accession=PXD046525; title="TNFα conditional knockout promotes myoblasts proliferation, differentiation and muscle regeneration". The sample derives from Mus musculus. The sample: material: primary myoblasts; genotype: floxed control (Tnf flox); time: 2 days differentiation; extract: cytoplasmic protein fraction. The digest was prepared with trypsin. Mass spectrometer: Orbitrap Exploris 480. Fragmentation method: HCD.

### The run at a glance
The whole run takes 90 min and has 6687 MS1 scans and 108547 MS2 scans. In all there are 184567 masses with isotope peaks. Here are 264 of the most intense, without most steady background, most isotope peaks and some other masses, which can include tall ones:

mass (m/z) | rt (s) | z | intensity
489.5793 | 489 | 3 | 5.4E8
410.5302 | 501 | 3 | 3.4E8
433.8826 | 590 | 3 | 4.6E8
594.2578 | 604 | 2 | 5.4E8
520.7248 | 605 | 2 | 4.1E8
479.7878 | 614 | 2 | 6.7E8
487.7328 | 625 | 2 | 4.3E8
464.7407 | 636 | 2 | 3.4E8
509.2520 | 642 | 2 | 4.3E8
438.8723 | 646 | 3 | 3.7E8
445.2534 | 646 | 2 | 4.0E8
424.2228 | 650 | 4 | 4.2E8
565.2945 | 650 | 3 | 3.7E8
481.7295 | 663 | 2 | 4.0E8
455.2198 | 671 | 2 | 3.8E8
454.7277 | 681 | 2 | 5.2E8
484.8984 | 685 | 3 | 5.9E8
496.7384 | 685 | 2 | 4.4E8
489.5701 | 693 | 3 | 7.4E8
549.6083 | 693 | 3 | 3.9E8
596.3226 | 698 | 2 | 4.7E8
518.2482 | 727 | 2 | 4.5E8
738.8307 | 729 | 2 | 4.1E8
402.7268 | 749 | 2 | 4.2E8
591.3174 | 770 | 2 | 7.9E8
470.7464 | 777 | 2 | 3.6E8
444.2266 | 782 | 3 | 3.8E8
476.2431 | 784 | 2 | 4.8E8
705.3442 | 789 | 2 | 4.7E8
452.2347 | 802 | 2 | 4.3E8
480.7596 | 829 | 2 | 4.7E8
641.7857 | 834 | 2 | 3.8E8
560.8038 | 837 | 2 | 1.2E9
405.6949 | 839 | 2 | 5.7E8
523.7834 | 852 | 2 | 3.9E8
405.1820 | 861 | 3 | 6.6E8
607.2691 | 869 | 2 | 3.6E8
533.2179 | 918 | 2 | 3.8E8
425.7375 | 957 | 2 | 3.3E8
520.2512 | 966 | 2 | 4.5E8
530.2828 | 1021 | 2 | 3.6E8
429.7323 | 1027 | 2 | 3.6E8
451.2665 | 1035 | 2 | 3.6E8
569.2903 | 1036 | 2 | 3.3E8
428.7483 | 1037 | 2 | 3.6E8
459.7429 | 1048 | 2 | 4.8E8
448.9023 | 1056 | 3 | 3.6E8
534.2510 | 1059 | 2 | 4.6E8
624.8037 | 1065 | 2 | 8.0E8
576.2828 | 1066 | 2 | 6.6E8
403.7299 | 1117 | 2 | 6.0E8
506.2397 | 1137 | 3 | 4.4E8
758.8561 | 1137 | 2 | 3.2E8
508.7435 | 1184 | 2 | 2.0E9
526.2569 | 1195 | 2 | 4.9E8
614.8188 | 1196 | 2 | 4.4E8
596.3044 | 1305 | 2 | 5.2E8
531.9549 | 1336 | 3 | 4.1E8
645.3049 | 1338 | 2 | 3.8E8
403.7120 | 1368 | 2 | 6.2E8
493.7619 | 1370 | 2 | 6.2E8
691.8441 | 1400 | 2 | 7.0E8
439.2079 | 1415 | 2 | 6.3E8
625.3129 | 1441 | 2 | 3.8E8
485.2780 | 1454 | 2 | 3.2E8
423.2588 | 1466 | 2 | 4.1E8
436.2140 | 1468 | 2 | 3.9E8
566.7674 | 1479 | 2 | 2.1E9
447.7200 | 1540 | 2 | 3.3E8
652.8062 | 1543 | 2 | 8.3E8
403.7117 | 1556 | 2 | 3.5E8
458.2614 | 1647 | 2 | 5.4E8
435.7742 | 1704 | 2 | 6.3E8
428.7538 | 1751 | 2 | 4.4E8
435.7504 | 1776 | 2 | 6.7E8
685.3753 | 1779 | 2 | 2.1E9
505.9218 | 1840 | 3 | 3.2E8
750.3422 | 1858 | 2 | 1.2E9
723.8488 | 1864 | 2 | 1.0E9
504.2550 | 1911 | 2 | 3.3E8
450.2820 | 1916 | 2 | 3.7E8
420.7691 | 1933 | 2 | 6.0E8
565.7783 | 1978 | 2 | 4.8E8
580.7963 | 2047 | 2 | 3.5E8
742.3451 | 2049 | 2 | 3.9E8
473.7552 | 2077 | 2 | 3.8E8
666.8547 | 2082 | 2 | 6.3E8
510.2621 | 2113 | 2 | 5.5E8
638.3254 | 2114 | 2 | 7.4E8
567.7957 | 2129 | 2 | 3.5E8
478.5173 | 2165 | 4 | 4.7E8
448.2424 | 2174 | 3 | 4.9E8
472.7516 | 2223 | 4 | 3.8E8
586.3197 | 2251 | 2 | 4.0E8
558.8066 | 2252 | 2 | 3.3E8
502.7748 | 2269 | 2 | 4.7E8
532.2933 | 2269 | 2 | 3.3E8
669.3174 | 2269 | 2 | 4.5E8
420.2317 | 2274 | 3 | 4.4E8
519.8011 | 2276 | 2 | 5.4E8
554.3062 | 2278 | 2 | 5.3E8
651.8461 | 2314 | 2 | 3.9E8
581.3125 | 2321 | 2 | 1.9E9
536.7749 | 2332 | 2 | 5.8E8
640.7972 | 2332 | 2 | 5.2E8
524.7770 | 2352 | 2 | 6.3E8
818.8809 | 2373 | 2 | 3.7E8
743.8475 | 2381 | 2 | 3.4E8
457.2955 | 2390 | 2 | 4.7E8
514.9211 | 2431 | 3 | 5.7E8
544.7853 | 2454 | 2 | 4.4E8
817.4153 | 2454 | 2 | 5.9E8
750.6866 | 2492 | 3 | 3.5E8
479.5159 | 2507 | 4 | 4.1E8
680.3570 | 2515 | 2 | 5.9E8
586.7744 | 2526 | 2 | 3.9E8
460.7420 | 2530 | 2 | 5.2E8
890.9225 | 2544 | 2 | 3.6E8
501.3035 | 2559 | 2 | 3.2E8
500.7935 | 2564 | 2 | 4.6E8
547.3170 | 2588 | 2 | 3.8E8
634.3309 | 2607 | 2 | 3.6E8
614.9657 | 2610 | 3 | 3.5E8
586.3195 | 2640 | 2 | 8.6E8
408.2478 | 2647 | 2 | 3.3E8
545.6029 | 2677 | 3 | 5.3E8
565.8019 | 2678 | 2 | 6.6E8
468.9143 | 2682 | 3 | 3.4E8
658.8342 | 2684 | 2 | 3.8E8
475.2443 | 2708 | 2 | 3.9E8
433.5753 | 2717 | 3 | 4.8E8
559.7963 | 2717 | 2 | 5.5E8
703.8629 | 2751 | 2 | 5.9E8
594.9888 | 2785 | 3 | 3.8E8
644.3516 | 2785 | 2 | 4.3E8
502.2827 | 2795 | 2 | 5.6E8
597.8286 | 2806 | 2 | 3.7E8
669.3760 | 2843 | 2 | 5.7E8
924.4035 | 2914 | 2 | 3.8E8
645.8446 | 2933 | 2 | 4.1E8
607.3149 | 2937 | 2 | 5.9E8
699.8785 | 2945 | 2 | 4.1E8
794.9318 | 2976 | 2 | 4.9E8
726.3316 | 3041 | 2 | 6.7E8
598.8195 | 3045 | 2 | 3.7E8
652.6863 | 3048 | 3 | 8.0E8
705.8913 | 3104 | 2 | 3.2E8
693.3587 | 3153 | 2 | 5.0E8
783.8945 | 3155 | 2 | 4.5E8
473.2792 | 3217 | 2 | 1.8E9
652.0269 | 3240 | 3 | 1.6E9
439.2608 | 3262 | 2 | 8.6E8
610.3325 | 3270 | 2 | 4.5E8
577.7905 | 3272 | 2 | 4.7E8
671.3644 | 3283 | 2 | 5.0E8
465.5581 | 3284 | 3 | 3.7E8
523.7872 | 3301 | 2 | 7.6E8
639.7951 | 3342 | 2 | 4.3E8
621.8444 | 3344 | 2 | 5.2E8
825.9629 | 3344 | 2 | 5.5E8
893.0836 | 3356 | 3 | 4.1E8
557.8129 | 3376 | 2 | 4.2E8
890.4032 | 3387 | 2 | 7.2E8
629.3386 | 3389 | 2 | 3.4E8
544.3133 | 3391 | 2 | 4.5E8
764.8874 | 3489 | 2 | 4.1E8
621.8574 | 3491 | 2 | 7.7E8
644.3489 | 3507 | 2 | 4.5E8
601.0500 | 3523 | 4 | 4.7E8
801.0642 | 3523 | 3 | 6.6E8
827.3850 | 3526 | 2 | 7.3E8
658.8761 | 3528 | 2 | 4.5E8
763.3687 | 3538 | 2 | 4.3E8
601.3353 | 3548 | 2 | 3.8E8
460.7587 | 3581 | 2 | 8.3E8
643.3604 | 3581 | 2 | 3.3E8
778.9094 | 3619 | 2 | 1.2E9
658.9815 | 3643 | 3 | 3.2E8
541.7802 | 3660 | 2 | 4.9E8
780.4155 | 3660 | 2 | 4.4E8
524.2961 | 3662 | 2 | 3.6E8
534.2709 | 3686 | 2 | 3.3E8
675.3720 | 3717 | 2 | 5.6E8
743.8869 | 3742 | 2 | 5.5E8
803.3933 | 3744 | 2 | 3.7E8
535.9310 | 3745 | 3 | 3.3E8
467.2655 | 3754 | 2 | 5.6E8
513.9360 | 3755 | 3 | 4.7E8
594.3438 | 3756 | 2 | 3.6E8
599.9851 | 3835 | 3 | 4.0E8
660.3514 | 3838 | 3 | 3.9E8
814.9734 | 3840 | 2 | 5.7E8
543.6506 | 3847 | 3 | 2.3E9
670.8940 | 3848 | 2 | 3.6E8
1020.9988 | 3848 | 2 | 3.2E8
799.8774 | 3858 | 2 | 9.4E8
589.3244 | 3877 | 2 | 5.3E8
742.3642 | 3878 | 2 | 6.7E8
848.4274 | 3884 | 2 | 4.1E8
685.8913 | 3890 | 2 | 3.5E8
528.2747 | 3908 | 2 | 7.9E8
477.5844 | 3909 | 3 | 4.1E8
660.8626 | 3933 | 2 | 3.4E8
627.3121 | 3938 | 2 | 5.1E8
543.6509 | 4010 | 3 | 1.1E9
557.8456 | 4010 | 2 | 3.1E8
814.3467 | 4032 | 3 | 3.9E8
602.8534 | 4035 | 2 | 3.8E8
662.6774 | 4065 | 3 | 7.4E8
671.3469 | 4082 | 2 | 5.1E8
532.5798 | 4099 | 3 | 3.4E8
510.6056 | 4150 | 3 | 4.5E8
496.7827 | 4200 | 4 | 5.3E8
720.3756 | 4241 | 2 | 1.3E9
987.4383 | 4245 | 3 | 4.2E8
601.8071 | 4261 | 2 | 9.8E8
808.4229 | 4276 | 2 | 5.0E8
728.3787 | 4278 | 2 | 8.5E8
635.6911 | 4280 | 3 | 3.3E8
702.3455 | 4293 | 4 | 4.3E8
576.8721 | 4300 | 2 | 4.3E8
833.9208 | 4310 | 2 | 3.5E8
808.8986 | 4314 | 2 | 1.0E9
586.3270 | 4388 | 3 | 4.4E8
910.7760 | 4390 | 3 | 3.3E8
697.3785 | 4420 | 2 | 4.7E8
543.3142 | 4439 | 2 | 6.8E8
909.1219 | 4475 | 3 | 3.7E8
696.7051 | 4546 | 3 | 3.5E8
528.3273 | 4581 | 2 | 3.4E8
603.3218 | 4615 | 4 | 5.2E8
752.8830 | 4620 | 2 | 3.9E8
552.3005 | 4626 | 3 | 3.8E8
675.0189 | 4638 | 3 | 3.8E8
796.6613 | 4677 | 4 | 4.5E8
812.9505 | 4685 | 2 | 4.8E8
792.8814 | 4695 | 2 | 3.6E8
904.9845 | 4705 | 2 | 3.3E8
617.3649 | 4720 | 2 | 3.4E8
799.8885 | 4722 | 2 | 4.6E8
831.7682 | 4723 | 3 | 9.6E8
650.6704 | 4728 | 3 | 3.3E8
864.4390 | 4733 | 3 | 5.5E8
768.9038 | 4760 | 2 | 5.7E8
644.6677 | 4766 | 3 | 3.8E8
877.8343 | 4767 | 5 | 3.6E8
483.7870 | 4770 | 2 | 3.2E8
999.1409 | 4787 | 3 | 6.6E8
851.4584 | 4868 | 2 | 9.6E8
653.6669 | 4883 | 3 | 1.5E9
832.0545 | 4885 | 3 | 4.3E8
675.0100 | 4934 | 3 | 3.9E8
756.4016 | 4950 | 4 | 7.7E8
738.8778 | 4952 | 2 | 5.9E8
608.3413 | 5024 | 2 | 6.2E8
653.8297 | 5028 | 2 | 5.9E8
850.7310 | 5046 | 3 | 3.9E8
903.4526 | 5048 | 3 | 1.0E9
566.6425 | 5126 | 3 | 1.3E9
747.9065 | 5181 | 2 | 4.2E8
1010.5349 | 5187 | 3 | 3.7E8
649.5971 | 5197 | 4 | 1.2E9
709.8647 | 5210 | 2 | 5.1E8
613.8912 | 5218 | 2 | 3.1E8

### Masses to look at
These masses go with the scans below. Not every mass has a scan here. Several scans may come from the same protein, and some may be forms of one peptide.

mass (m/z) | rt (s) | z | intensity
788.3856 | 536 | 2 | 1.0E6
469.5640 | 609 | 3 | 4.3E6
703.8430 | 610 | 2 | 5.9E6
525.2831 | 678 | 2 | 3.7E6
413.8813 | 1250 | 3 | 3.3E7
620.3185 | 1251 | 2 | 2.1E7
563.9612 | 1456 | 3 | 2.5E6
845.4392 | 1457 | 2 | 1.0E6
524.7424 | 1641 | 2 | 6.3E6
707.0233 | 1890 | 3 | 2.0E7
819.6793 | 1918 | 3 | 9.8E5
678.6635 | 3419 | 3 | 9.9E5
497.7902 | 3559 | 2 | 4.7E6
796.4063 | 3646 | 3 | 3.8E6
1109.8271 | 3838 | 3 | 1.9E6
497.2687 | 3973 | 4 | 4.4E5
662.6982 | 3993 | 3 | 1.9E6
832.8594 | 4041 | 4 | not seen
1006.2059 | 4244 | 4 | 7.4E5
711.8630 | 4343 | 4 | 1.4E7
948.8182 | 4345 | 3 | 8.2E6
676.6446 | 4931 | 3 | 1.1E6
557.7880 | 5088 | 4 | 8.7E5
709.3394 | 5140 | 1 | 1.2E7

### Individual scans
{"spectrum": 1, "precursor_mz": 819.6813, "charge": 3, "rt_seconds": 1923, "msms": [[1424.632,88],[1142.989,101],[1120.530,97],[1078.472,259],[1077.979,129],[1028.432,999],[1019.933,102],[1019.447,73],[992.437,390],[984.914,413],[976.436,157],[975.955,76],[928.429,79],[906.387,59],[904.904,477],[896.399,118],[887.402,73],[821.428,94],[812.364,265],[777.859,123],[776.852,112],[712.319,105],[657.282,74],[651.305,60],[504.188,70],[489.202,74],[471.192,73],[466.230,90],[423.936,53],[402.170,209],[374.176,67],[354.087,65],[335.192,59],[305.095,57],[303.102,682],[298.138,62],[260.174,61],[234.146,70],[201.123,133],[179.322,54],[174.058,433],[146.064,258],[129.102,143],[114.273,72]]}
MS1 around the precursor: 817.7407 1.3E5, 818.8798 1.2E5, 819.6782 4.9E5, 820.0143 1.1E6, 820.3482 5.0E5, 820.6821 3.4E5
Suggested sequence: (+42.01)-MEVSC(+57.02)GQAESSEKPNAEDMTSK
Probability correct: 99%
From: a variant or close relative of Protein arginine N-methyltransferase 1 (Prmt1, Q9JIF0)
What each peak is:
234.146,y2
335.192,y3
466.230,y4
992.437,y9
1120.530,y10
712.319,y13²⁺
776.852,y14²⁺
812.364,y15²⁺
904.904,y17²⁺
984.914,y18²⁺
1028.432,y19²⁺
1077.979,y20²⁺
174.058,b1
303.102,b2
402.170,b3
489.202,b4
129.102,y1-H2O
896.399,y17-NH3²⁺
1019.933,y19-NH3²⁺
471.192,b4-H2O
146.064,a1
374.176,a3
1078.472,y20²⁺ M+1

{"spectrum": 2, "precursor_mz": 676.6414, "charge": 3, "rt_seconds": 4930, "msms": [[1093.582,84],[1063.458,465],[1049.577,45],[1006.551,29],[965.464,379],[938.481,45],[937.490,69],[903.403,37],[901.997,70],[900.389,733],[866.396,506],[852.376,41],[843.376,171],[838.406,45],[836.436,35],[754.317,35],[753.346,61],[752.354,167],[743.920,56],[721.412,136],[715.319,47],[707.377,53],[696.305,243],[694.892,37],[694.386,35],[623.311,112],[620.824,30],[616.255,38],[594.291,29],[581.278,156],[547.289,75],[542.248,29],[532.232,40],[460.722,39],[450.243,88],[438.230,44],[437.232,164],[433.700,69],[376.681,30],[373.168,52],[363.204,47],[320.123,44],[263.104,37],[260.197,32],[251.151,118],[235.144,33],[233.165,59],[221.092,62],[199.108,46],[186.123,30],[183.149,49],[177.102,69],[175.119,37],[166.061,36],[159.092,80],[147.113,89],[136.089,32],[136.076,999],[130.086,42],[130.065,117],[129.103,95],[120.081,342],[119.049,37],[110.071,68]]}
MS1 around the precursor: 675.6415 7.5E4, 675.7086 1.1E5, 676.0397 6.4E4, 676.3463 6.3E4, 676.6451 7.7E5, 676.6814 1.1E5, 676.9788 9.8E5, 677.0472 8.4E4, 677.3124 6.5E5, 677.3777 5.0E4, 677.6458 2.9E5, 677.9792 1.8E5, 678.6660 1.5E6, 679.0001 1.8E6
Suggested sequence: IHWWENVYGFDMSCIK
Probability correct: 99%
From: Protein arginine N-methyltransferase 1 (Prmt1, Q9JIF0)
What each peak is:
147.113,y1
260.197,y2
363.204,y3
450.243,y4
581.278,y5
696.305,y6
843.376,y7
900.389,y8
1063.458,y9
532.232,y9²⁺
251.151,b2
437.232,b3
623.311,b4
752.354,b5
376.681,b5²⁺
866.396,b6
433.700,b6²⁺
965.464,b7
129.103,y1-H2O
130.086,y1-NH3
715.319,b11-H2O²⁺
838.406,a6
221.092,int YG
263.104,int FD
320.123,int GFD
373.168,int WW
616.255,int WWEN
110.071,immonium H
120.081,immonium F
136.076,immonium Y
159.092,immonium W

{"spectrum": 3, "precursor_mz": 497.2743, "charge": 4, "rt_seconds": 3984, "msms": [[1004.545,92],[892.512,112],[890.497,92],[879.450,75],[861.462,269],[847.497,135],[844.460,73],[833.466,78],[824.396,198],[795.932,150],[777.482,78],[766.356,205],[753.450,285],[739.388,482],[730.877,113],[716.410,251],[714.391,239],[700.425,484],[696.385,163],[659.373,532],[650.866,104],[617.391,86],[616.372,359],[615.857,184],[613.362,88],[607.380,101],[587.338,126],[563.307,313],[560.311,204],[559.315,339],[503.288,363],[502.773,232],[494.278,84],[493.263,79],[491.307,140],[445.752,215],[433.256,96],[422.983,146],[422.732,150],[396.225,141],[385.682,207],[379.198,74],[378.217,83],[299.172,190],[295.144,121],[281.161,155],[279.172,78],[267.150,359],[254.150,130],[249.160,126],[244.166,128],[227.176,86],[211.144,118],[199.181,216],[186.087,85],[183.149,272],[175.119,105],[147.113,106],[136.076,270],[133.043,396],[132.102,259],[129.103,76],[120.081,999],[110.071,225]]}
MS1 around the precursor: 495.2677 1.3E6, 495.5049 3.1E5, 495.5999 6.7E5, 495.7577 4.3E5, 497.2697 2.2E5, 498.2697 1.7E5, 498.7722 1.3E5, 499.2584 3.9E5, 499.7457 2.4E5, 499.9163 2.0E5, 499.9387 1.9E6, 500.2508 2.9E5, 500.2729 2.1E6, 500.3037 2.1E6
Suggested sequence: QGIPLC(+57.02)SLINHHLSGLAR
Probability correct: 99%
From: Phosducin-like protein 3 (Pdcl3, Q8BVF2)
What each peak is:
175.119,y1
890.497,y8
445.752,y8²⁺
1004.545,y9
502.773,y9²⁺
559.315,y10²⁺
615.857,y11²⁺
659.373,y12²⁺
739.388,y13²⁺
493.263,y13³⁺
795.932,y14²⁺
844.460,y15²⁺
563.307,y15³⁺
422.732,y15⁴⁺
186.087,b2
299.172,b3
396.225,b4
650.866,y12-NH3²⁺
730.877,y13-NH3²⁺
281.161,b3-H2O
378.217,b4-H2O
379.198,b4-NH3
183.149,int IP-CO
199.181,int LI-CO
211.144,int IP
227.176,int LI
110.071,immonium H
133.043,immonium C(cam)
422.983,y15⁴⁺ M+1

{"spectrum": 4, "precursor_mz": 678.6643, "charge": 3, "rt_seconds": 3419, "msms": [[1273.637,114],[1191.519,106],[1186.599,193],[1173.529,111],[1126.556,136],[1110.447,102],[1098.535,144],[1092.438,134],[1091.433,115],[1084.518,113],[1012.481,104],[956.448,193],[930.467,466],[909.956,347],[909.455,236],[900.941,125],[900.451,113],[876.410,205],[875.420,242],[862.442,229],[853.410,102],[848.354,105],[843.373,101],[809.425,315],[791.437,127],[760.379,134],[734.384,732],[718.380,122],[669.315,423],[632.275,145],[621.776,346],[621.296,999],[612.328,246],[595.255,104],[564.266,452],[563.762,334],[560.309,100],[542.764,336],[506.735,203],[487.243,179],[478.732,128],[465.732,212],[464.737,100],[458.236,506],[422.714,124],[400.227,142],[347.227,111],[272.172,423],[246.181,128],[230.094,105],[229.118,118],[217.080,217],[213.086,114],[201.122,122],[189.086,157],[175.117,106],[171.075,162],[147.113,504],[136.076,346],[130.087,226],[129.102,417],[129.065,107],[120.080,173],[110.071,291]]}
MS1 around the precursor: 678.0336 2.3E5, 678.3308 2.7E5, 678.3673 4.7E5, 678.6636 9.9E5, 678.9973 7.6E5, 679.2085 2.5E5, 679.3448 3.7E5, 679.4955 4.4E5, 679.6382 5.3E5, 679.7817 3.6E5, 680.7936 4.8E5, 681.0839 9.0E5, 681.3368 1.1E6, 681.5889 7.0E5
Suggested sequence: TDPFYHSPGGLQLYGEPR
Probability correct: 99%
From: a variant or close relative of A-kinase anchor protein 9 (Akap9, Q70FJ1)
What each peak is:
175.117,y1
272.172,y2
458.236,y4
621.296,y5
734.384,y6
862.442,y7
1186.599,y11
1273.637,y12
909.455,y16²⁺
217.080,b2
848.354,b7
422.714,y7-H2O²⁺
900.451,y16-H2O²⁺
900.941,y16-NH3²⁺
189.086,a2
110.071,immonium H
120.080,immonium F
136.076,immonium Y
909.956,y16²⁺ M+1

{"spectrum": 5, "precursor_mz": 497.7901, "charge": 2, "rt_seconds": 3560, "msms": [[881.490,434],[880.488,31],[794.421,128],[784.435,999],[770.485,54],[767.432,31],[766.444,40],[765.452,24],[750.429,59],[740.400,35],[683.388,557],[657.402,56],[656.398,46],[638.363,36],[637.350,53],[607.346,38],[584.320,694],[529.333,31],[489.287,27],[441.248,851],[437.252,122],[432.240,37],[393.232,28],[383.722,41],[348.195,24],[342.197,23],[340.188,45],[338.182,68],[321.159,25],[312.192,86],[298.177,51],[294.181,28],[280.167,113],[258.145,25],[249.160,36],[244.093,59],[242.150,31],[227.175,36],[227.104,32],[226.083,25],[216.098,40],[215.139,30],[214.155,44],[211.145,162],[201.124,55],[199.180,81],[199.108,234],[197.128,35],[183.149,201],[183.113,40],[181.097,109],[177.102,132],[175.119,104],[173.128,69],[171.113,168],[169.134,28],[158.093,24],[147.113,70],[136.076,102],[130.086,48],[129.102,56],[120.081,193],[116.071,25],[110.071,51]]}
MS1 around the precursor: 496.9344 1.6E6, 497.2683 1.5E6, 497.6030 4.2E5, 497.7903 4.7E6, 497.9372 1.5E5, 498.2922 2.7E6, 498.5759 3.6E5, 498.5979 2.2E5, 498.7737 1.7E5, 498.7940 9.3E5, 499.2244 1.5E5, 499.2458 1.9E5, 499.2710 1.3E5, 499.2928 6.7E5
Suggested sequence: LPTVFVYR
Probability correct: 99%
From: Phosducin-like protein 3 (Pdcl3, Q8BVF2)
What each peak is:
175.119,y1
338.182,y2
437.252,y3
584.320,y4
683.388,y5
342.197,y5²⁺
784.435,y6
881.490,y7
441.248,y7²⁺
211.145,b2
312.192,b3
657.402,b6
158.093,y1-NH3
321.159,y2-NH3
432.240,y7-H2O²⁺
294.181,b3-H2O
183.149,a2
171.113,int PT-CO
173.128,int TV-CO
181.097,int PT-H2O
183.113,int TV-H2O
199.108,int PT
201.124,int TV
280.167,int PTV-H2O
298.177,int PTV
348.195,int TVF
120.081,immonium F
136.076,immonium Y

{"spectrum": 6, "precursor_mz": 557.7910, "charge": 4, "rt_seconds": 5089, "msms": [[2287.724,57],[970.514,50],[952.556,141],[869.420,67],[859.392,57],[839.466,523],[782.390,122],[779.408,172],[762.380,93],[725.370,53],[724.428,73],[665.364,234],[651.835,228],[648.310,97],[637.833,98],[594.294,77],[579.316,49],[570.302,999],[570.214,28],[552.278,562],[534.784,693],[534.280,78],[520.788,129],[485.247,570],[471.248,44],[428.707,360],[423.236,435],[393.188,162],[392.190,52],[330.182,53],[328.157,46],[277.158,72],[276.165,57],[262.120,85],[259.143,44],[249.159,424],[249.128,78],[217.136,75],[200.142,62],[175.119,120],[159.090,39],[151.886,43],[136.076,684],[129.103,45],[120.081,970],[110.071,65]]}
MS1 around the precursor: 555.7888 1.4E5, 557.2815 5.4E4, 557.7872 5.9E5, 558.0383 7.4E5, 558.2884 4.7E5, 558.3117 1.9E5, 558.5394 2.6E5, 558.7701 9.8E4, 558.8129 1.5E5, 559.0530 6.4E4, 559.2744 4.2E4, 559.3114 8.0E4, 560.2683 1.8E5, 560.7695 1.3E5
Suggested sequence: RNDYVHALVAYFNIEFTR
Probability correct: 90%
From: Protein arginine N-methyltransferase 1 (Prmt1, Q9JIF0)
What each peak is:
175.119,y1
276.165,y2
423.236,y3
552.278,y4
665.364,y5
779.408,y6
648.310,b5
393.188,b6²⁺
428.707,b7²⁺
485.247,b8²⁺
534.784,b9²⁺
570.302,b10²⁺
651.835,b11²⁺
725.370,b12²⁺
782.390,b13²⁺
259.143,y2-NH3
762.380,y6-NH3
262.120,int FN
110.071,immonium H
120.081,immonium F
136.076,immonium Y

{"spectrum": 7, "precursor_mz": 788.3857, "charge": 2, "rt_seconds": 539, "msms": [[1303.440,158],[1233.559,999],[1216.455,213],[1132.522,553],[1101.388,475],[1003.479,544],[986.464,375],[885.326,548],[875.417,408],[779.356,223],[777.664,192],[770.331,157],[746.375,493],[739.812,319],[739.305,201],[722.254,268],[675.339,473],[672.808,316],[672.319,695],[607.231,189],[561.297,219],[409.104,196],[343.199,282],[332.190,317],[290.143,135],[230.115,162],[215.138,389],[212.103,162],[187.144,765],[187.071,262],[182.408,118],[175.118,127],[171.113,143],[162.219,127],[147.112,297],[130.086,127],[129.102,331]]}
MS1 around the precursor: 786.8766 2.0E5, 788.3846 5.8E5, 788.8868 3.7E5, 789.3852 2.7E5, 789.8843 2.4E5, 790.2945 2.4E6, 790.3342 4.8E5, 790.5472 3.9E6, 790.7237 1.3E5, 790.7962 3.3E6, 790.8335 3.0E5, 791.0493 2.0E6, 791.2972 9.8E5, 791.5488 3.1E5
Suggested sequence: TLQTEQEANTQGQK
Probability correct: 99%
From: A-kinase anchor protein 9 (Akap9, Q70FJ1)
What each peak is:
147.112,y1
332.190,y3
561.297,y5
675.339,y6
746.375,y7
875.417,y8
1003.479,y9
1132.522,y10
1233.559,y11
215.138,b2
343.199,b3
129.102,y1-H2O
130.086,y1-NH3
672.808,y12-NH3²⁺
187.144,a2
212.103,int QT-H2O
230.115,int QT

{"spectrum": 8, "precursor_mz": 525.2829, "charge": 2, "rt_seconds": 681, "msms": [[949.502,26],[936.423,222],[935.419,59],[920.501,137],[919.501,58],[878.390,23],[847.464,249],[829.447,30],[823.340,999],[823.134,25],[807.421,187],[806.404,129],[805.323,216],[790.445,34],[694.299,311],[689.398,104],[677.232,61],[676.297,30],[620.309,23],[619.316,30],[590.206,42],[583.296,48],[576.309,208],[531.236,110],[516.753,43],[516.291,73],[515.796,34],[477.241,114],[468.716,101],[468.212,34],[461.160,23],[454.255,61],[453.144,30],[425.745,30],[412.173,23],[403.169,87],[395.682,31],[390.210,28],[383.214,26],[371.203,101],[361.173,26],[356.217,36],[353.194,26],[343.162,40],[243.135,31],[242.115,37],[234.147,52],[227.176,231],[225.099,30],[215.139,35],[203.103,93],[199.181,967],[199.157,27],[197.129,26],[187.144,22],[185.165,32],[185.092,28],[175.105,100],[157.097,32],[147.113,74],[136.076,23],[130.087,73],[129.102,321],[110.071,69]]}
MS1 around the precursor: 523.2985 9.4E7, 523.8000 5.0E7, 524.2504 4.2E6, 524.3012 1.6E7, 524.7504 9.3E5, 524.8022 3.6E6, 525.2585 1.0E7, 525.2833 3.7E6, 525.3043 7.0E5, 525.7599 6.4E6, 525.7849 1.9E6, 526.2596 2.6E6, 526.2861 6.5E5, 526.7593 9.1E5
Suggested sequence: TTGTIVSSQR
Probability correct: 99%
From: Epoxide hydrolase 1 (Ephx1, Q9D379)
What each peak is:
390.210,y3
477.241,y4
576.309,y5
689.398,y6
790.445,y7
847.464,y8
203.103,b2
361.173,b4
829.447,y8-H2O
185.092,b2-H2O
242.115,b3-H2O
343.162,b4-H2O
175.105,a2

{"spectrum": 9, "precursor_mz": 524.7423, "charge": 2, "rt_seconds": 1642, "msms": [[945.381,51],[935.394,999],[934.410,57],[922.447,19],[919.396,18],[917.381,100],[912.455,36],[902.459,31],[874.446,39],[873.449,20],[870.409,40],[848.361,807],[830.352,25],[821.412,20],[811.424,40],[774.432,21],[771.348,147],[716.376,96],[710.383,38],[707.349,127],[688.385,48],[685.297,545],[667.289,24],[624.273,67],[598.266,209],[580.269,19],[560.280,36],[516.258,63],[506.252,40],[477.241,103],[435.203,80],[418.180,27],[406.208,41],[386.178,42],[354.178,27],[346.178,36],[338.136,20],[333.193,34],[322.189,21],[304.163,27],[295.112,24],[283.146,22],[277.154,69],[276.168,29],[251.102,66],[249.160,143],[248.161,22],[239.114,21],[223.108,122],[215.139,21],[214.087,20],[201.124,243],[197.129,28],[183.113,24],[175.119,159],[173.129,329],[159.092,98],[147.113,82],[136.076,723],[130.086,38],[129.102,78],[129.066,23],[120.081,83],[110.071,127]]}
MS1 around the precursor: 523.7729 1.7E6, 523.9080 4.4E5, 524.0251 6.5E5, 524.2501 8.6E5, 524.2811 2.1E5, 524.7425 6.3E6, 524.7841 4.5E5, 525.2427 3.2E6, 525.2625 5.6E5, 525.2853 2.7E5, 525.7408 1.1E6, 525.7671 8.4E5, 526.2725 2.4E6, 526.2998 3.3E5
Suggested sequence: ISYSYMER
Probability correct: 99%
From: Epoxide hydrolase 1 (Ephx1, Q9D379)
What each peak is:
175.119,y1
304.163,y2
435.203,y3
598.266,y4
685.297,y5
848.361,y6
935.394,y7
201.124,b2
418.180,y3-NH3
667.289,y5-H2O
830.352,y6-H2O
917.381,y7-H2O
183.113,b2-H2O
346.178,b3-H2O
173.129,a2
223.108,int SY-CO
251.102,int SY
295.112,int YM
338.136,int SYS
136.076,immonium Y

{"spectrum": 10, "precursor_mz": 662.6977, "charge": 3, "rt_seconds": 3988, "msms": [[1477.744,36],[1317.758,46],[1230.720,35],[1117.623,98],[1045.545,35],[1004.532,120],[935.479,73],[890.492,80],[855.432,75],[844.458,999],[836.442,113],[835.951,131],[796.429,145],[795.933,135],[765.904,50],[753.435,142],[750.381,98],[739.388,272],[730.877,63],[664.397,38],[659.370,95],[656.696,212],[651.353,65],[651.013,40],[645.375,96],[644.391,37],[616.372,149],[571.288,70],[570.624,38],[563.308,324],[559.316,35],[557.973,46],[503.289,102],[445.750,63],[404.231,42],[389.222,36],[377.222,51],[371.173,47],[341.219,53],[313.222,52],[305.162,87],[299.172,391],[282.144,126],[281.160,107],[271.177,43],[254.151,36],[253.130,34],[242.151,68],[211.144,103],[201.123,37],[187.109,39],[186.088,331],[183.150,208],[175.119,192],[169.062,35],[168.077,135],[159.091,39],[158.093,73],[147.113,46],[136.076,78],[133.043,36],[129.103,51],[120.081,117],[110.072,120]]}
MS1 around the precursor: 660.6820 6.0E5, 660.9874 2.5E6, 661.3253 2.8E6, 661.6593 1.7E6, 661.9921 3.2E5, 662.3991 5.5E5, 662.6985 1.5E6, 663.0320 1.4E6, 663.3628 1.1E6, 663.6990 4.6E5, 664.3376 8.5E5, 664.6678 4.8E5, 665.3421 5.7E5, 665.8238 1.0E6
The same neutral mass as scan 3, in a different charge state and at about the same time. Recurring here: that scan's y8²⁺, y9, y10²⁺, y12²⁺, y13²⁺, y14²⁺, y15²⁺ and y15³⁺.
Suggested sequence: QGIPLC(+57.02)SLINHHLSGLAR
Probability correct: 99%
From: Phosducin-like protein 3 (Pdcl3, Q8BVF2)
What each peak is:
175.119,y1
503.289,y5
616.372,y6
753.435,y7
377.222,y7²⁺
890.492,y8
445.750,y8²⁺
1004.532,y9
1117.623,y10
559.316,y10²⁺
1230.720,y11
1317.758,y12
659.370,y12²⁺
739.388,y13²⁺
795.933,y14²⁺
844.458,y15²⁺
563.308,y15³⁺
186.088,b2
299.172,b3
730.877,y13-NH3²⁺
835.951,y15-NH3²⁺
168.077,b2-H2O
169.062,b2-NH3
281.160,b3-H2O
282.144,b3-NH3
158.093,a2
271.177,a3
656.696,prec-H2O³⁺
183.150,int IP-CO
201.123,int SL
211.144,int IP
242.151,int GLA
341.219,int LIN
371.173,int PLC(+57.02)
571.288,int PLC(+57.02)SL
110.072,immonium H
133.043,immonium C(cam)
796.429,y14²⁺ M+1

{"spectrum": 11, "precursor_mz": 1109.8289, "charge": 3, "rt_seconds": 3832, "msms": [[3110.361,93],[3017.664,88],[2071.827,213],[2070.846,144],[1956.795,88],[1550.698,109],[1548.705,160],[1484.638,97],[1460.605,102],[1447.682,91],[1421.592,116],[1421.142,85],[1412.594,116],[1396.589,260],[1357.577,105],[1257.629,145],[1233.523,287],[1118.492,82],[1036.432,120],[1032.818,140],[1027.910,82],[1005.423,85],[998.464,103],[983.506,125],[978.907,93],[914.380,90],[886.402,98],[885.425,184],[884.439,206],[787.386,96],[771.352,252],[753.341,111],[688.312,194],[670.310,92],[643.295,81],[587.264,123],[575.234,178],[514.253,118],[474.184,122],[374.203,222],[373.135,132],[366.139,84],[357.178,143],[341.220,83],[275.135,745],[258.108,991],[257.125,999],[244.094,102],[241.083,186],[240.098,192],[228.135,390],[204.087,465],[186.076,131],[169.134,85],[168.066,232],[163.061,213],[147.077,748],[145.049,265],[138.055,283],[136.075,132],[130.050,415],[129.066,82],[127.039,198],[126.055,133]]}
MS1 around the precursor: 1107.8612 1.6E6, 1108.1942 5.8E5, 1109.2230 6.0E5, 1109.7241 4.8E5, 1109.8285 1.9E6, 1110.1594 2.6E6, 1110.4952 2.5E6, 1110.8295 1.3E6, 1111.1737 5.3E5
Suggested sequence: GSSYQVMDHLDYSTNEENPVTTDEQIVQQ
Probability correct: 90%
From: Signal peptide peptidase-like 2A (Sppl2a, Q9JJF9)
What each peak is:
147.077,y1
275.135,y2
374.203,y3
1257.629,y11
1548.705,y26²⁺
1005.423,b9
1118.492,b10
1233.523,b11
1396.589,b12
914.380,b16²⁺
1956.795,b17
978.907,b17²⁺
2070.846,b18
129.066,y1-H2O
130.050,y1-NH3
257.125,y2-H2O
258.108,y2-NH3
357.178,y3-NH3
1412.594,b25-NH3²⁺
341.220,int QIV
373.135,int NEE
474.184,int TNEE
514.253,int PVTTD
643.295,int PVTTDE
136.075,immonium Y

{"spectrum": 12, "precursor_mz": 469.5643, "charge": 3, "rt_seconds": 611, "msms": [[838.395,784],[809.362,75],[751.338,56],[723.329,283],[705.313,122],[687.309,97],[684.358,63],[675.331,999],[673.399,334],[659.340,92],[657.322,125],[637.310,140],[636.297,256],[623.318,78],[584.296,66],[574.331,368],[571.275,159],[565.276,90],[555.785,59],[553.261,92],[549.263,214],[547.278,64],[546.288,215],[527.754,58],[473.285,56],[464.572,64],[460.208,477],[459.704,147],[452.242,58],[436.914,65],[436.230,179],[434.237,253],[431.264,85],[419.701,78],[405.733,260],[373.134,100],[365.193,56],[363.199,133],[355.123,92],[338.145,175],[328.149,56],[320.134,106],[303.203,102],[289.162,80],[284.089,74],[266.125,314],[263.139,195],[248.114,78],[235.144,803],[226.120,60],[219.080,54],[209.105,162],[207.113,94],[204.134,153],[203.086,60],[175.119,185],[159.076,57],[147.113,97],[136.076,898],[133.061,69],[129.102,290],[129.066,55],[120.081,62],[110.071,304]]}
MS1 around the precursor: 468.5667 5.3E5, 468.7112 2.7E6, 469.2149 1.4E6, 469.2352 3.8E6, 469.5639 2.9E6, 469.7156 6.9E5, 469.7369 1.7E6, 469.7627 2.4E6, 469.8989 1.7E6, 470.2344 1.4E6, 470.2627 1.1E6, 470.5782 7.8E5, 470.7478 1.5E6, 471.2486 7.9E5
Suggested sequence: DKPETLSSDASTR
Probability correct: 99%
From: Very long-chain specific acyl-CoA dehydrogenase, mitochondrial (Acadvl, P50544)
What each peak is:
175.119,y1
363.199,y3
434.237,y4
549.263,y5
636.297,y6
723.329,y7
571.275,b5
684.358,b6
705.313,y7-H2O
226.120,b2-H2O
553.261,b5-H2O

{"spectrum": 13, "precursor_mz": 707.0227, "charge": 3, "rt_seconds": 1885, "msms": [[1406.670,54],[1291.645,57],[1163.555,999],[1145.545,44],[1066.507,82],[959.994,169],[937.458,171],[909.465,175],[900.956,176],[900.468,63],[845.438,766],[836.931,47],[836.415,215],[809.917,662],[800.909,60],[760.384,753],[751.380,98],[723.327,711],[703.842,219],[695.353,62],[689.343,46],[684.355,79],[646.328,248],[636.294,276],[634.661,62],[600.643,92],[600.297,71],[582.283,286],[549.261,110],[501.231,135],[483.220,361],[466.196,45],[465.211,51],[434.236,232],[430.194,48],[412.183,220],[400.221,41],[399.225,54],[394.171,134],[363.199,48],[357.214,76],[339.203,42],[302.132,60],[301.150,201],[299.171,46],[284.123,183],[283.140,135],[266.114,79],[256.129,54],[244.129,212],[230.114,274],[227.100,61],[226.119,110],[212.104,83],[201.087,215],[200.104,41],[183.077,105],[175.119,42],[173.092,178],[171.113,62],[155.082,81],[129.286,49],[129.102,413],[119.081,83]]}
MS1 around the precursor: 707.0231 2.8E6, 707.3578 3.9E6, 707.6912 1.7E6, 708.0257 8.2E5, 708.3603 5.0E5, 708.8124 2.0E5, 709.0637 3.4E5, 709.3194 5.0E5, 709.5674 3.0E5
Against scan 12, the neutral mass is about 712.38 Da heavier. Recurring here: that scan's y1, y3, y4, y5, y6 and y7.
Suggested sequence: EATQAVLDKPETLSSDASTR
Probability correct: 99%
From: Very long-chain specific acyl-CoA dehydrogenase, mitochondrial (Acadvl, P50544)
What each peak is:
175.119,y1
363.199,y3
434.236,y4
549.261,y5
636.294,y6
723.327,y7
836.415,y8
937.458,y9
1066.507,y10
1163.555,y11
582.283,y11²⁺
1291.645,y12
646.328,y12²⁺
1406.670,y13
703.842,y13²⁺
760.384,y14²⁺
809.917,y15²⁺
845.438,y16²⁺
909.465,y17²⁺
959.994,y18²⁺
201.087,b2
302.132,b3
430.194,b4
501.231,b5
600.297,b6
1145.545,y11-H2O
751.380,y14-H2O²⁺
800.909,y15-H2O²⁺
836.931,y16-NH3²⁺
900.468,y17-H2O²⁺
900.956,y17-NH3²⁺
183.077,b2-H2O
284.123,b3-H2O
412.183,b4-H2O
483.220,b5-H2O
173.092,a2
171.113,int AV
200.104,int QA
212.104,int TQ-H2O
230.114,int TQ
244.129,int DK
283.140,int ATQ-H2O
299.171,int QAV
301.150,int ATQ
357.214,int LDK
399.225,int AVLD
400.221,int TQAV

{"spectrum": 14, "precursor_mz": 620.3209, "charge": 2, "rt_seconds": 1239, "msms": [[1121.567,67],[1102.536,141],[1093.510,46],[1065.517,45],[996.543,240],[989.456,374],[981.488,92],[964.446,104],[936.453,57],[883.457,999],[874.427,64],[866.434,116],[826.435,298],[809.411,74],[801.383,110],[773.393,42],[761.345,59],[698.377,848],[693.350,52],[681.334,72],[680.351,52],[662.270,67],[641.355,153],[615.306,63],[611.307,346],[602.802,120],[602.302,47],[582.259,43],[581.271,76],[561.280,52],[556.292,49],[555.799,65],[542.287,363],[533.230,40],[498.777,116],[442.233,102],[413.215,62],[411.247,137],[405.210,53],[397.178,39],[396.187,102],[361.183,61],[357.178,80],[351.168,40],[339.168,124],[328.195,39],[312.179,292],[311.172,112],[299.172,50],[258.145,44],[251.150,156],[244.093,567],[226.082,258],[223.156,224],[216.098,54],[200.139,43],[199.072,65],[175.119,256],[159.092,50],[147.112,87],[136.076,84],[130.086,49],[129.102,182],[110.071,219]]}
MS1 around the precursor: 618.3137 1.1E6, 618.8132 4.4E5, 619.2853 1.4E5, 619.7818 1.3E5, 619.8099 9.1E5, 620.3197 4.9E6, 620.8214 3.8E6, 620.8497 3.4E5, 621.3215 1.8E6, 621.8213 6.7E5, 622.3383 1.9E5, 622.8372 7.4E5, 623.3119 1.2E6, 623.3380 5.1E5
Suggested sequence: ENLGQGVMVHR
Probability correct: 99%
From: Epoxide hydrolase 1 (Ephx1, Q9D379)
What each peak is:
175.119,y1
312.179,y2
411.247,y3
542.287,y4
641.355,y5
698.377,y6
826.435,y7
883.457,y8
442.233,y8²⁺
996.543,y9
498.777,y9²⁺
555.799,y10²⁺
244.093,b2
357.178,b3
1065.517,b10
809.411,y7-NH3
405.210,y7-NH3²⁺
866.434,y8-NH3
226.082,b2-H2O
339.168,b3-H2O
396.187,b4-H2O
581.271,b6-H2O
582.259,b6-NH3
216.098,a2
611.307,prec-H2O²⁺
299.172,int LGQ
413.215,int NLGQ
110.071,immonium H
Apparently also in the isolation window: HIDLVEGDEGR (2+), giving b2 251.150, y3 361.183, y5 533.230, y6 662.270, y7 761.345, y8 874.427, y9 989.456, y10 1102.536

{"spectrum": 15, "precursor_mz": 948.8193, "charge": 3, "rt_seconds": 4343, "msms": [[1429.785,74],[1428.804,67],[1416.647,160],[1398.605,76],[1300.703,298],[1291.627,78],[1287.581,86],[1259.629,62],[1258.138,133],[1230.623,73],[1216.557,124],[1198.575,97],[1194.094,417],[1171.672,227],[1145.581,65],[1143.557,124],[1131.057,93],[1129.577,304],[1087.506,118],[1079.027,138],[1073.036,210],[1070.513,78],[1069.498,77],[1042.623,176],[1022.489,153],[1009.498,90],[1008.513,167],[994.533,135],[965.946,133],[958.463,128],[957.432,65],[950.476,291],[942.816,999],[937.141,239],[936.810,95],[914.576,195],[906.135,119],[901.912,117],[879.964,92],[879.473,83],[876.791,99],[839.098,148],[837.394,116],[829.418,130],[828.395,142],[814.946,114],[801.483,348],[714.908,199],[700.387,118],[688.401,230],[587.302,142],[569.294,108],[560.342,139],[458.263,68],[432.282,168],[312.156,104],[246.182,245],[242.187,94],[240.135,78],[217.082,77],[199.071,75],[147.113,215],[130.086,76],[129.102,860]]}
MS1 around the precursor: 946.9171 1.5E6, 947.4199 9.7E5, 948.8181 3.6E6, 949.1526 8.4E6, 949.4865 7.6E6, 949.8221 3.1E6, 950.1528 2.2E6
Suggested sequence: ESLKELEEEEAEKEEQLLQQSVVK
Probability correct: 99%
From: Phosducin-like protein 3 (Pdcl3, Q8BVF2)
What each peak is:
147.113,y1
246.182,y2
432.282,y4
560.342,y5
688.401,y6
801.483,y7
914.576,y8
1042.623,y9
1171.672,y10
1300.703,y11
1428.804,y12
714.908,y12²⁺
814.946,y14²⁺
879.473,y15²⁺
1008.513,y17²⁺
1073.036,y18²⁺
1129.577,y19²⁺
1194.094,y20²⁺
1258.138,y21²⁺
839.098,y21³⁺
876.791,y22³⁺
217.082,b2
458.263,b4
587.302,b5
700.387,b6
829.418,b7
958.463,b8
1087.506,b9
1216.557,b10
1287.581,b11
1416.647,b12
837.394,b14²⁺
901.912,b15²⁺
965.946,b16²⁺
1022.489,b17²⁺
1079.027,b18²⁺
129.102,y1-H2O
130.086,y1-NH3
199.071,b2-H2O
312.156,b3-H2O
569.294,b5-H2O
1069.498,b9-H2O
828.395,b14-H2O²⁺
957.432,b16-NH3²⁺
1070.513,b18-NH3²⁺
1198.575,b20-NH3²⁺
1291.627,b22-NH3²⁺
942.816,prec-H2O³⁺
242.187,int LK

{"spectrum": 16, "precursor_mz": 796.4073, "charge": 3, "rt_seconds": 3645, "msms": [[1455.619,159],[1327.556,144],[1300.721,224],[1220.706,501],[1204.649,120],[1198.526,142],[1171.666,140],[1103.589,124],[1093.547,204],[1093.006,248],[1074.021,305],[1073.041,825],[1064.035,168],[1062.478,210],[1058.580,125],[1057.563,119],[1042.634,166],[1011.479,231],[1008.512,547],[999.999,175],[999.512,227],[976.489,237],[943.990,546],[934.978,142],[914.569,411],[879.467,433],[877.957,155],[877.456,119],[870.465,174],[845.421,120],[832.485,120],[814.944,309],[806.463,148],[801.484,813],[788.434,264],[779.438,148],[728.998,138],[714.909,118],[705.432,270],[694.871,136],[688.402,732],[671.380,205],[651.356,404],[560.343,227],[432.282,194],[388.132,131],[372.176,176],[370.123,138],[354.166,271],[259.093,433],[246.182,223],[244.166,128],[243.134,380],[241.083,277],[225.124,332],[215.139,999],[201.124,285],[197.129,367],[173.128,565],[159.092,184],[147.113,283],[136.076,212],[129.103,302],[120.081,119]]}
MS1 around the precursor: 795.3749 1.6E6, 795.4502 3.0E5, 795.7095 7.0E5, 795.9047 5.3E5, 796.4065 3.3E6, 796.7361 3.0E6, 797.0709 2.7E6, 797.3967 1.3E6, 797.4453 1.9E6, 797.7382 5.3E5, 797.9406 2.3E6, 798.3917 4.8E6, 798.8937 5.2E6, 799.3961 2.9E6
Against scan 15, this peptide measures about 457.24 Da lighter. Recurring here: that scan's y9, y10, y11, y12²⁺, y14²⁺, y15²⁺, y17²⁺ and y18²⁺. Shifted by that mass: that scan's b7 to 372.176 (b3 here).
Suggested sequence: ELEEEEAEKEEQLLQQSVVK
Probability correct: 90%
From: Phosducin-like protein 3 (Pdcl3, Q8BVF2)
What each peak is:
147.113,y1
246.182,y2
173.128,y3²⁺
432.282,y4
560.343,y5
688.402,y6
801.484,y7
914.569,y8
1042.634,y9
1171.666,y10
1300.721,y11
714.909,y12²⁺
779.438,y13²⁺
814.944,y14²⁺
879.467,y15²⁺
943.990,y16²⁺
1008.512,y17²⁺
1073.041,y18²⁺
243.134,b2
372.176,b3
129.103,y1-H2O
671.380,y6-NH3
870.465,y15-H2O²⁺
934.978,y16-H2O²⁺
999.512,y17-H2O²⁺
999.999,y17-NH3²⁺
1064.035,y18-H2O²⁺
225.124,b2-H2O
354.166,b3-H2O
1198.526,b10-H2O
1327.556,b11-H2O
1455.619,b12-H2O
215.139,a2
241.083,int EE-H2O
259.093,int EE

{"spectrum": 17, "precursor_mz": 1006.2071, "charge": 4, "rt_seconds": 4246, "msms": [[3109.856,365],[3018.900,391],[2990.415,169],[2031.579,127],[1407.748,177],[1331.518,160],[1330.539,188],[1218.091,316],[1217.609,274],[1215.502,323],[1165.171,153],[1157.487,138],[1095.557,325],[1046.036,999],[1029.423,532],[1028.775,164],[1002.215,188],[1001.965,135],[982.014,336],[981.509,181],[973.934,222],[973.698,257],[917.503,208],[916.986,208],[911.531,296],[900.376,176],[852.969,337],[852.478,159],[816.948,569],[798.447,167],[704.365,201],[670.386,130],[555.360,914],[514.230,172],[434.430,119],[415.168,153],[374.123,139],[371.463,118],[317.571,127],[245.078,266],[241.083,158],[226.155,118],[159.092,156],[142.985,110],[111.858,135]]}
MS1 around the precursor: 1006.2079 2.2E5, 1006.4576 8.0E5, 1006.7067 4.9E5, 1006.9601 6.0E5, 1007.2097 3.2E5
Suggested sequence: MPGEVQEEEWDEEDEVEEEAPKPDHFIQDPAVLR
Probability correct: 98%
From: Activating signal cointegrator 1 complex subunit 2 (Ascc2, Q91WR3)
What each peak is:
555.360,y5
670.386,y6
798.447,y7
911.531,y8
1407.748,y12
704.365,y12²⁺
816.948,y14²⁺
852.478,y15²⁺
916.986,y16²⁺
981.509,y17²⁺
1046.036,y18²⁺
1095.557,y19²⁺
1217.609,y21²⁺
415.168,b4
514.230,b5
900.376,b8
1029.423,b9
1215.502,b10
1330.539,b11
1001.965,prec-NH3⁴⁺
226.155,int PK
245.078,int DE
159.092,immonium W
982.014,y17²⁺ M+1
1002.215,prec-NH3⁴⁺ M+1

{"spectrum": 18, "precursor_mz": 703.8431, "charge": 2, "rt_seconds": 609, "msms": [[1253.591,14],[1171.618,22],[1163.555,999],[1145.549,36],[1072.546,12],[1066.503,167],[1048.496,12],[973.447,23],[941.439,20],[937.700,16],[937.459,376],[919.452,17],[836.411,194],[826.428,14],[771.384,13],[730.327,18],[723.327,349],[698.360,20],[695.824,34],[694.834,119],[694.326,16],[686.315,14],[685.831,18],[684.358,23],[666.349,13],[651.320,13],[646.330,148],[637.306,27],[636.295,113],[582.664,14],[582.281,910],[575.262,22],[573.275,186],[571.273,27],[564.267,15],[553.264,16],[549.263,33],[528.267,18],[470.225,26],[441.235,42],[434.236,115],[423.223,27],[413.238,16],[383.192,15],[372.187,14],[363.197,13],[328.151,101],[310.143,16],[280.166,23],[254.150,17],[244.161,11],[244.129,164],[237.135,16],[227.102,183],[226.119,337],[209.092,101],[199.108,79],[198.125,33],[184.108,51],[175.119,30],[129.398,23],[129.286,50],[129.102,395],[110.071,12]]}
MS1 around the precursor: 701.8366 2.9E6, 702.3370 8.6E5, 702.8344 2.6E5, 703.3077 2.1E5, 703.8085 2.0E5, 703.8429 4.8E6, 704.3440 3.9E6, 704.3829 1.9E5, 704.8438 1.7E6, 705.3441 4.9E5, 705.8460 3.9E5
Same neutral mass as scan 12, at another charge and at about the same time. The peaks in common include that scan's b5, b6, y1, y3, y4, y5, y6 and y7.
Suggested sequence: DKPETLSSDASTR
Probability correct: 99%
From: Very long-chain specific acyl-CoA dehydrogenase, mitochondrial (Acadvl, P50544)
What each peak is:
175.119,y1
363.197,y3
434.236,y4
549.263,y5
636.295,y6
723.327,y7
836.411,y8
937.459,y9
1066.503,y10
1163.555,y11
582.281,y11²⁺
646.330,y12²⁺
244.129,b2
470.225,b4
571.273,b5
684.358,b6
771.384,b7
973.447,b9
919.452,y9-H2O
1048.496,y10-H2O
1145.549,y11-H2O
573.275,y11-H2O²⁺
226.119,b2-H2O
227.102,b2-NH3
553.264,b5-H2O
666.349,b6-H2O
694.834,prec-H2O²⁺
310.143,int PET-H2O
328.151,int PET
441.235,int PETL
528.267,int PETLS

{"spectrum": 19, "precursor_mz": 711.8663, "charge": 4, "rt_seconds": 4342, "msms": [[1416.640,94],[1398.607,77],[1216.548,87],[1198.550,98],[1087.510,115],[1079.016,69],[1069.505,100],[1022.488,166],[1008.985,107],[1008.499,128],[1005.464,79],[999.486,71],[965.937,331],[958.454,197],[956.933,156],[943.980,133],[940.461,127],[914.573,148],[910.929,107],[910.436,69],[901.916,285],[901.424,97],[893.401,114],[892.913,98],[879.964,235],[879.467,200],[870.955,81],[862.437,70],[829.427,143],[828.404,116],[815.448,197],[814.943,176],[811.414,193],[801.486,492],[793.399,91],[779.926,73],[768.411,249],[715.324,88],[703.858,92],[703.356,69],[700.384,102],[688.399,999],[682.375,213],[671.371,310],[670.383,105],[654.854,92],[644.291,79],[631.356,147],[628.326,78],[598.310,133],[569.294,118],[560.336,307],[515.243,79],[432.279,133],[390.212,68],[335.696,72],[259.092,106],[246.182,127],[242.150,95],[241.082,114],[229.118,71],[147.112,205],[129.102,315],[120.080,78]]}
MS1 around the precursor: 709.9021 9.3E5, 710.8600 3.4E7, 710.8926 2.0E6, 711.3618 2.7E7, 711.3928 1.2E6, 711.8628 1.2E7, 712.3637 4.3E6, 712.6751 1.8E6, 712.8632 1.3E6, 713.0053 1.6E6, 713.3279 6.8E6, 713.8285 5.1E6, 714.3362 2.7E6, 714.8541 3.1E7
Same neutral mass as scan 15, at another charge and at about the same time. Recurring here: scan 15's y4, y5, y6, y7, y8, y14²⁺, y15²⁺ and y17²⁺.
Suggested sequence: ESLKELEEEEAEKEEQLLQQSVVK
Probability correct: 99%
From: Phosducin-like protein 3 (Pdcl3, Q8BVF2)
What each peak is:
147.112,y1
246.182,y2
432.279,y4
560.336,y5
688.399,y6
801.486,y7
914.573,y8
814.943,y14²⁺
879.467,y15²⁺
943.980,y16²⁺
1008.499,y17²⁺
700.384,b6
829.427,b7
958.454,b8
1087.510,b9
1216.548,b10
644.291,b11²⁺
1416.640,b12
901.916,b15²⁺
965.937,b16²⁺
1022.488,b17²⁺
1079.016,b18²⁺
129.102,y1-H2O
670.383,y6-H2O
671.371,y6-NH3
335.696,y6-H2O²⁺
870.955,y15-NH3²⁺
999.486,y17-H2O²⁺
569.294,b5-H2O
682.375,b6-H2O
811.414,b7-H2O
940.461,b8-H2O
1069.505,b9-H2O
1198.550,b10-H2O
1398.607,b12-H2O
892.913,b15-H2O²⁺
893.401,b15-NH3²⁺
956.933,b16-H2O²⁺
241.082,int EE-H2O
242.150,int QL
259.092,int EE
515.243,int KEEQ
815.448,y14²⁺ M+1
879.964,y15²⁺ M+1

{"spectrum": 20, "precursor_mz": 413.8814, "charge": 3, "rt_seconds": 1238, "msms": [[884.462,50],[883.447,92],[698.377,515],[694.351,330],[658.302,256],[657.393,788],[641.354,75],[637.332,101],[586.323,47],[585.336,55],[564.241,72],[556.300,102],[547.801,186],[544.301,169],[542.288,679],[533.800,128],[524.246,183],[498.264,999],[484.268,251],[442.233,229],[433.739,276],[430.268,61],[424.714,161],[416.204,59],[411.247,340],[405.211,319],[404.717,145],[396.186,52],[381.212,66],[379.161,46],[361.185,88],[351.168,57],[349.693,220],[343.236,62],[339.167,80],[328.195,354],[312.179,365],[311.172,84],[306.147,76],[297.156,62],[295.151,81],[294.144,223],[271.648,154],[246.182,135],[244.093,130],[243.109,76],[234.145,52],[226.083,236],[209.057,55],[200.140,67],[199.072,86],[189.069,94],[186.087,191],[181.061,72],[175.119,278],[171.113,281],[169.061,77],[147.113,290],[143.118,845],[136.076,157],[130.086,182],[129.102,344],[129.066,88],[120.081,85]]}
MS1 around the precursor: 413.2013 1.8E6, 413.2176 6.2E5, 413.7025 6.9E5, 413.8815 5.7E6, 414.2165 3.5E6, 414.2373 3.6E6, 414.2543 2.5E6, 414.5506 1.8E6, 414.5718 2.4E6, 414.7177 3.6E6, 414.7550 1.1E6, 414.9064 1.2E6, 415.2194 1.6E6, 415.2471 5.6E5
Same neutral mass as scan 14, in a different charge state and at about the same time. Shared peaks include scan 14's b2, y1, y2, y3, y4, y5, y6 and y8²⁺.
Suggested sequence: ENLGQGVMVHR
Probability correct: 99%
From: Epoxide hydrolase 1 (Ephx1, Q9D379)
What each peak is:
175.119,y1
312.179,y2
411.247,y3
542.288,y4
271.648,y4²⁺
641.354,y5
698.377,y6
349.693,y6²⁺
442.233,y8²⁺
244.093,b2
295.151,y2-NH3
405.211,y7-NH3²⁺
226.083,b2-H2O
339.167,b3-H2O
396.186,b4-H2O
524.246,b5-H2O
243.109,int GQG

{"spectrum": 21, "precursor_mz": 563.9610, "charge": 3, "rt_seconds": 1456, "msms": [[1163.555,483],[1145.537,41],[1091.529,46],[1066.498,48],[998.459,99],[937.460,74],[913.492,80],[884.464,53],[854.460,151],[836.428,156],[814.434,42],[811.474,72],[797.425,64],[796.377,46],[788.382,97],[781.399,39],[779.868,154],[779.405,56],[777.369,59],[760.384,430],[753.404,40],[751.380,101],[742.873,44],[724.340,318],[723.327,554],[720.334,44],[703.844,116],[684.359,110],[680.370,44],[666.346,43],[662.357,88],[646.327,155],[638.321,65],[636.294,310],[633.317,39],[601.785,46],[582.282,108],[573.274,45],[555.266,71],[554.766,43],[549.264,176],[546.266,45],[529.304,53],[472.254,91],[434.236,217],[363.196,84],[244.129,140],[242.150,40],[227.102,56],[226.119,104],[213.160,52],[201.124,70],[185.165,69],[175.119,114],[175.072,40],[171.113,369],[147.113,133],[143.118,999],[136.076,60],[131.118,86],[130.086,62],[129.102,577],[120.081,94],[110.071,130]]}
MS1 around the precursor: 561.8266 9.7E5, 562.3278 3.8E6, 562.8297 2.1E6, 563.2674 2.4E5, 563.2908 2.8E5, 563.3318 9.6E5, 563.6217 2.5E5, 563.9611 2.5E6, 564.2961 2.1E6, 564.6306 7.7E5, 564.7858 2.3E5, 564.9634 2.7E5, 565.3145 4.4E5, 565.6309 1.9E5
Compared with scan 18, the neutral mass is about 283.19 Da heavier. The peaks in common include scan 18's y5, y6, y7, y9, y10, y11, y11²⁺ and y12²⁺. Shifted by that mass: that scan's b5 to 854.460 (b8 here).
Suggested sequence: AVLDKPETLSSDASTR
Probability correct: 99%
From: Very long-chain specific acyl-CoA dehydrogenase, mitochondrial (Acadvl, P50544)
What each peak is:
175.119,y1
363.196,y3
434.236,y4
549.264,y5
636.294,y6
723.327,y7
937.460,y9
1066.498,y10
1163.555,y11
582.282,y11²⁺
646.327,y12²⁺
703.844,y13²⁺
760.384,y14²⁺
171.113,b2
854.460,b8
1145.537,y11-H2O
573.274,y11-H2O²⁺
751.380,y14-H2O²⁺
143.118,a2
175.072,int SS
185.165,int VL-CO
201.124,int LS
213.160,int VL
227.102,int PE
244.129,int DK

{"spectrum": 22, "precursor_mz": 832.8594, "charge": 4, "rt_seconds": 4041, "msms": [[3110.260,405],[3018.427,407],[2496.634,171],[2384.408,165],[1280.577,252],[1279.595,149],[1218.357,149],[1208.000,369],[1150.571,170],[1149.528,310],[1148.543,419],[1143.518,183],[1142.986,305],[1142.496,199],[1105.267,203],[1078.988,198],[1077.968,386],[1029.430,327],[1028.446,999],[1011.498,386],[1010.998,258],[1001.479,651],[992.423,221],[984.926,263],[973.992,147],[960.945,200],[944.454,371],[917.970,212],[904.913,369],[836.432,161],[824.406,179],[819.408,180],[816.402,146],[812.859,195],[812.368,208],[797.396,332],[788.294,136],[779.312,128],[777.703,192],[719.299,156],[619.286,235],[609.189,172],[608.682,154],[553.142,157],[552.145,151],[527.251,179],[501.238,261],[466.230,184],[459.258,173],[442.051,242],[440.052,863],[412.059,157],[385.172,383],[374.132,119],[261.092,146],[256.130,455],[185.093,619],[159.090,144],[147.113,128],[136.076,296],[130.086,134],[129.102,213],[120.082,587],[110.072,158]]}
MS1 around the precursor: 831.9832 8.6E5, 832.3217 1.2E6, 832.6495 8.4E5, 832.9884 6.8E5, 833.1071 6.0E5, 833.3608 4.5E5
Against scan 1, the neutral mass is about 871.39 Da heavier. Recurring here: that scan's y4, y9, y15²⁺, y17²⁺, y18²⁺, y19²⁺ and y20²⁺.
Suggested sequence: (+42.01)-AAAEAANC(+57.02)IMEVSC(+57.02)GQAESSEKPNAEDMTSK
Probability correct: 90%
From: a variant or close relative of Protein arginine N-methyltransferase 1 (Prmt1, Q9JIF0)
What each peak is:
147.113,y1
466.230,y4
992.423,y9
812.368,y15²⁺
904.913,y17²⁺
984.926,y18²⁺
1028.446,y19²⁺
1077.968,y20²⁺
1142.496,y21²⁺
1208.000,y22²⁺
185.093,b2
256.130,b3
385.172,b4
527.251,b6
129.102,y1-H2O
130.086,y1-NH3

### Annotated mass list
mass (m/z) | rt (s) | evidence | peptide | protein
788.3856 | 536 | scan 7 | TLQTEQEANTQGQK | Akap9
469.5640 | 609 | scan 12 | DKPETLSSDASTR | Acadvl
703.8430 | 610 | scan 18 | DKPETLSSDASTR | Acadvl
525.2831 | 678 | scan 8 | TTGTIVSSQR | Ephx1
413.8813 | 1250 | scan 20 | ENLGQGVMVHR | Ephx1
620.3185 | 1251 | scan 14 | ENLGQGVMVHR | Ephx1
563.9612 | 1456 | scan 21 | AVLDKPETLSSDASTR | Acadvl
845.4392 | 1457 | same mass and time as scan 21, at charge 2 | AVLDKPETLSSDASTR | Acadvl
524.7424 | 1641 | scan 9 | ISYSYMER | Ephx1
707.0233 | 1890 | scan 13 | EATQAVLDKPETLSSDASTR | Acadvl
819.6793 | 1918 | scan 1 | (+42.01)-MEVSC(+57.02)GQAESSEKPNAEDMTSK | a variant or close relative of Prmt1
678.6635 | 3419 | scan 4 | TDPFYHSPGGLQLYGEPR | a variant or close relative of Akap9
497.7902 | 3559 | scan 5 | LPTVFVYR | Pdcl3
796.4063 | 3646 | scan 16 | ELEEEEAEKEEQLLQQSVVK | Pdcl3
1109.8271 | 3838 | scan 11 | GSSYQVMDHLDYSTNEENPVTTDEQIVQQ | Sppl2a
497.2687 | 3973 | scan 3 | QGIPLC(+57.02)SLINHHLSGLAR | Pdcl3
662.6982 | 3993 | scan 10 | QGIPLC(+57.02)SLINHHLSGLAR | Pdcl3
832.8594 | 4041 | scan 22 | (+42.01)-AAAEAANC(+57.02)IMEVSC(+57.02)GQAESSEKPNAEDMTSK | a variant or close relative of Prmt1
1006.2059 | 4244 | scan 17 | MPGEVQEEEWDEEDEVEEEAPKPDHFIQDPAVLR | Ascc2
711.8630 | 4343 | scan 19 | ESLKELEEEEAEKEEQLLQQSVVK | Pdcl3
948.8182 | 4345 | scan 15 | ESLKELEEEEAEKEEQLLQQSVVK | Pdcl3
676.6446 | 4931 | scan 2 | IHWWENVYGFDMSCIK | Prmt1
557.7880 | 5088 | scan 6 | RNDYVHALVAYFNIEFTR | Prmt1
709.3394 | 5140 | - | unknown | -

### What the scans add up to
- Scans 1, 2, 6 and 22: 4 peptides of Protein arginine N-methyltransferase 1 (Prmt1, Q9JIF0) or of its close relatives.
- Scans 3, 5, 10, 15, 16 and 19: 4 peptides of Phosducin-like protein 3 (Pdcl3, Q8BVF2). These scans cover residues 24-47, 123-140 and 164-171 of its 240 residues.
- Scans 4 and 7: 2 peptides of A-kinase anchor protein 9 (Akap9, Q70FJ1) or of its close relatives.
- Scans 8, 9, 14 and 20: 3 peptides of Epoxide hydrolase 1 (Ephx1, Q9D379). These scans cover residues 363-372, 376-386 and 421-428 of its 455 residues.
- Scans 12, 13, 18 and 21: 3 peptides of Very long-chain specific acyl-CoA dehydrogenase, mitochondrial (Acadvl, P50544). These scans cover residues 44-63 of its 656 residues.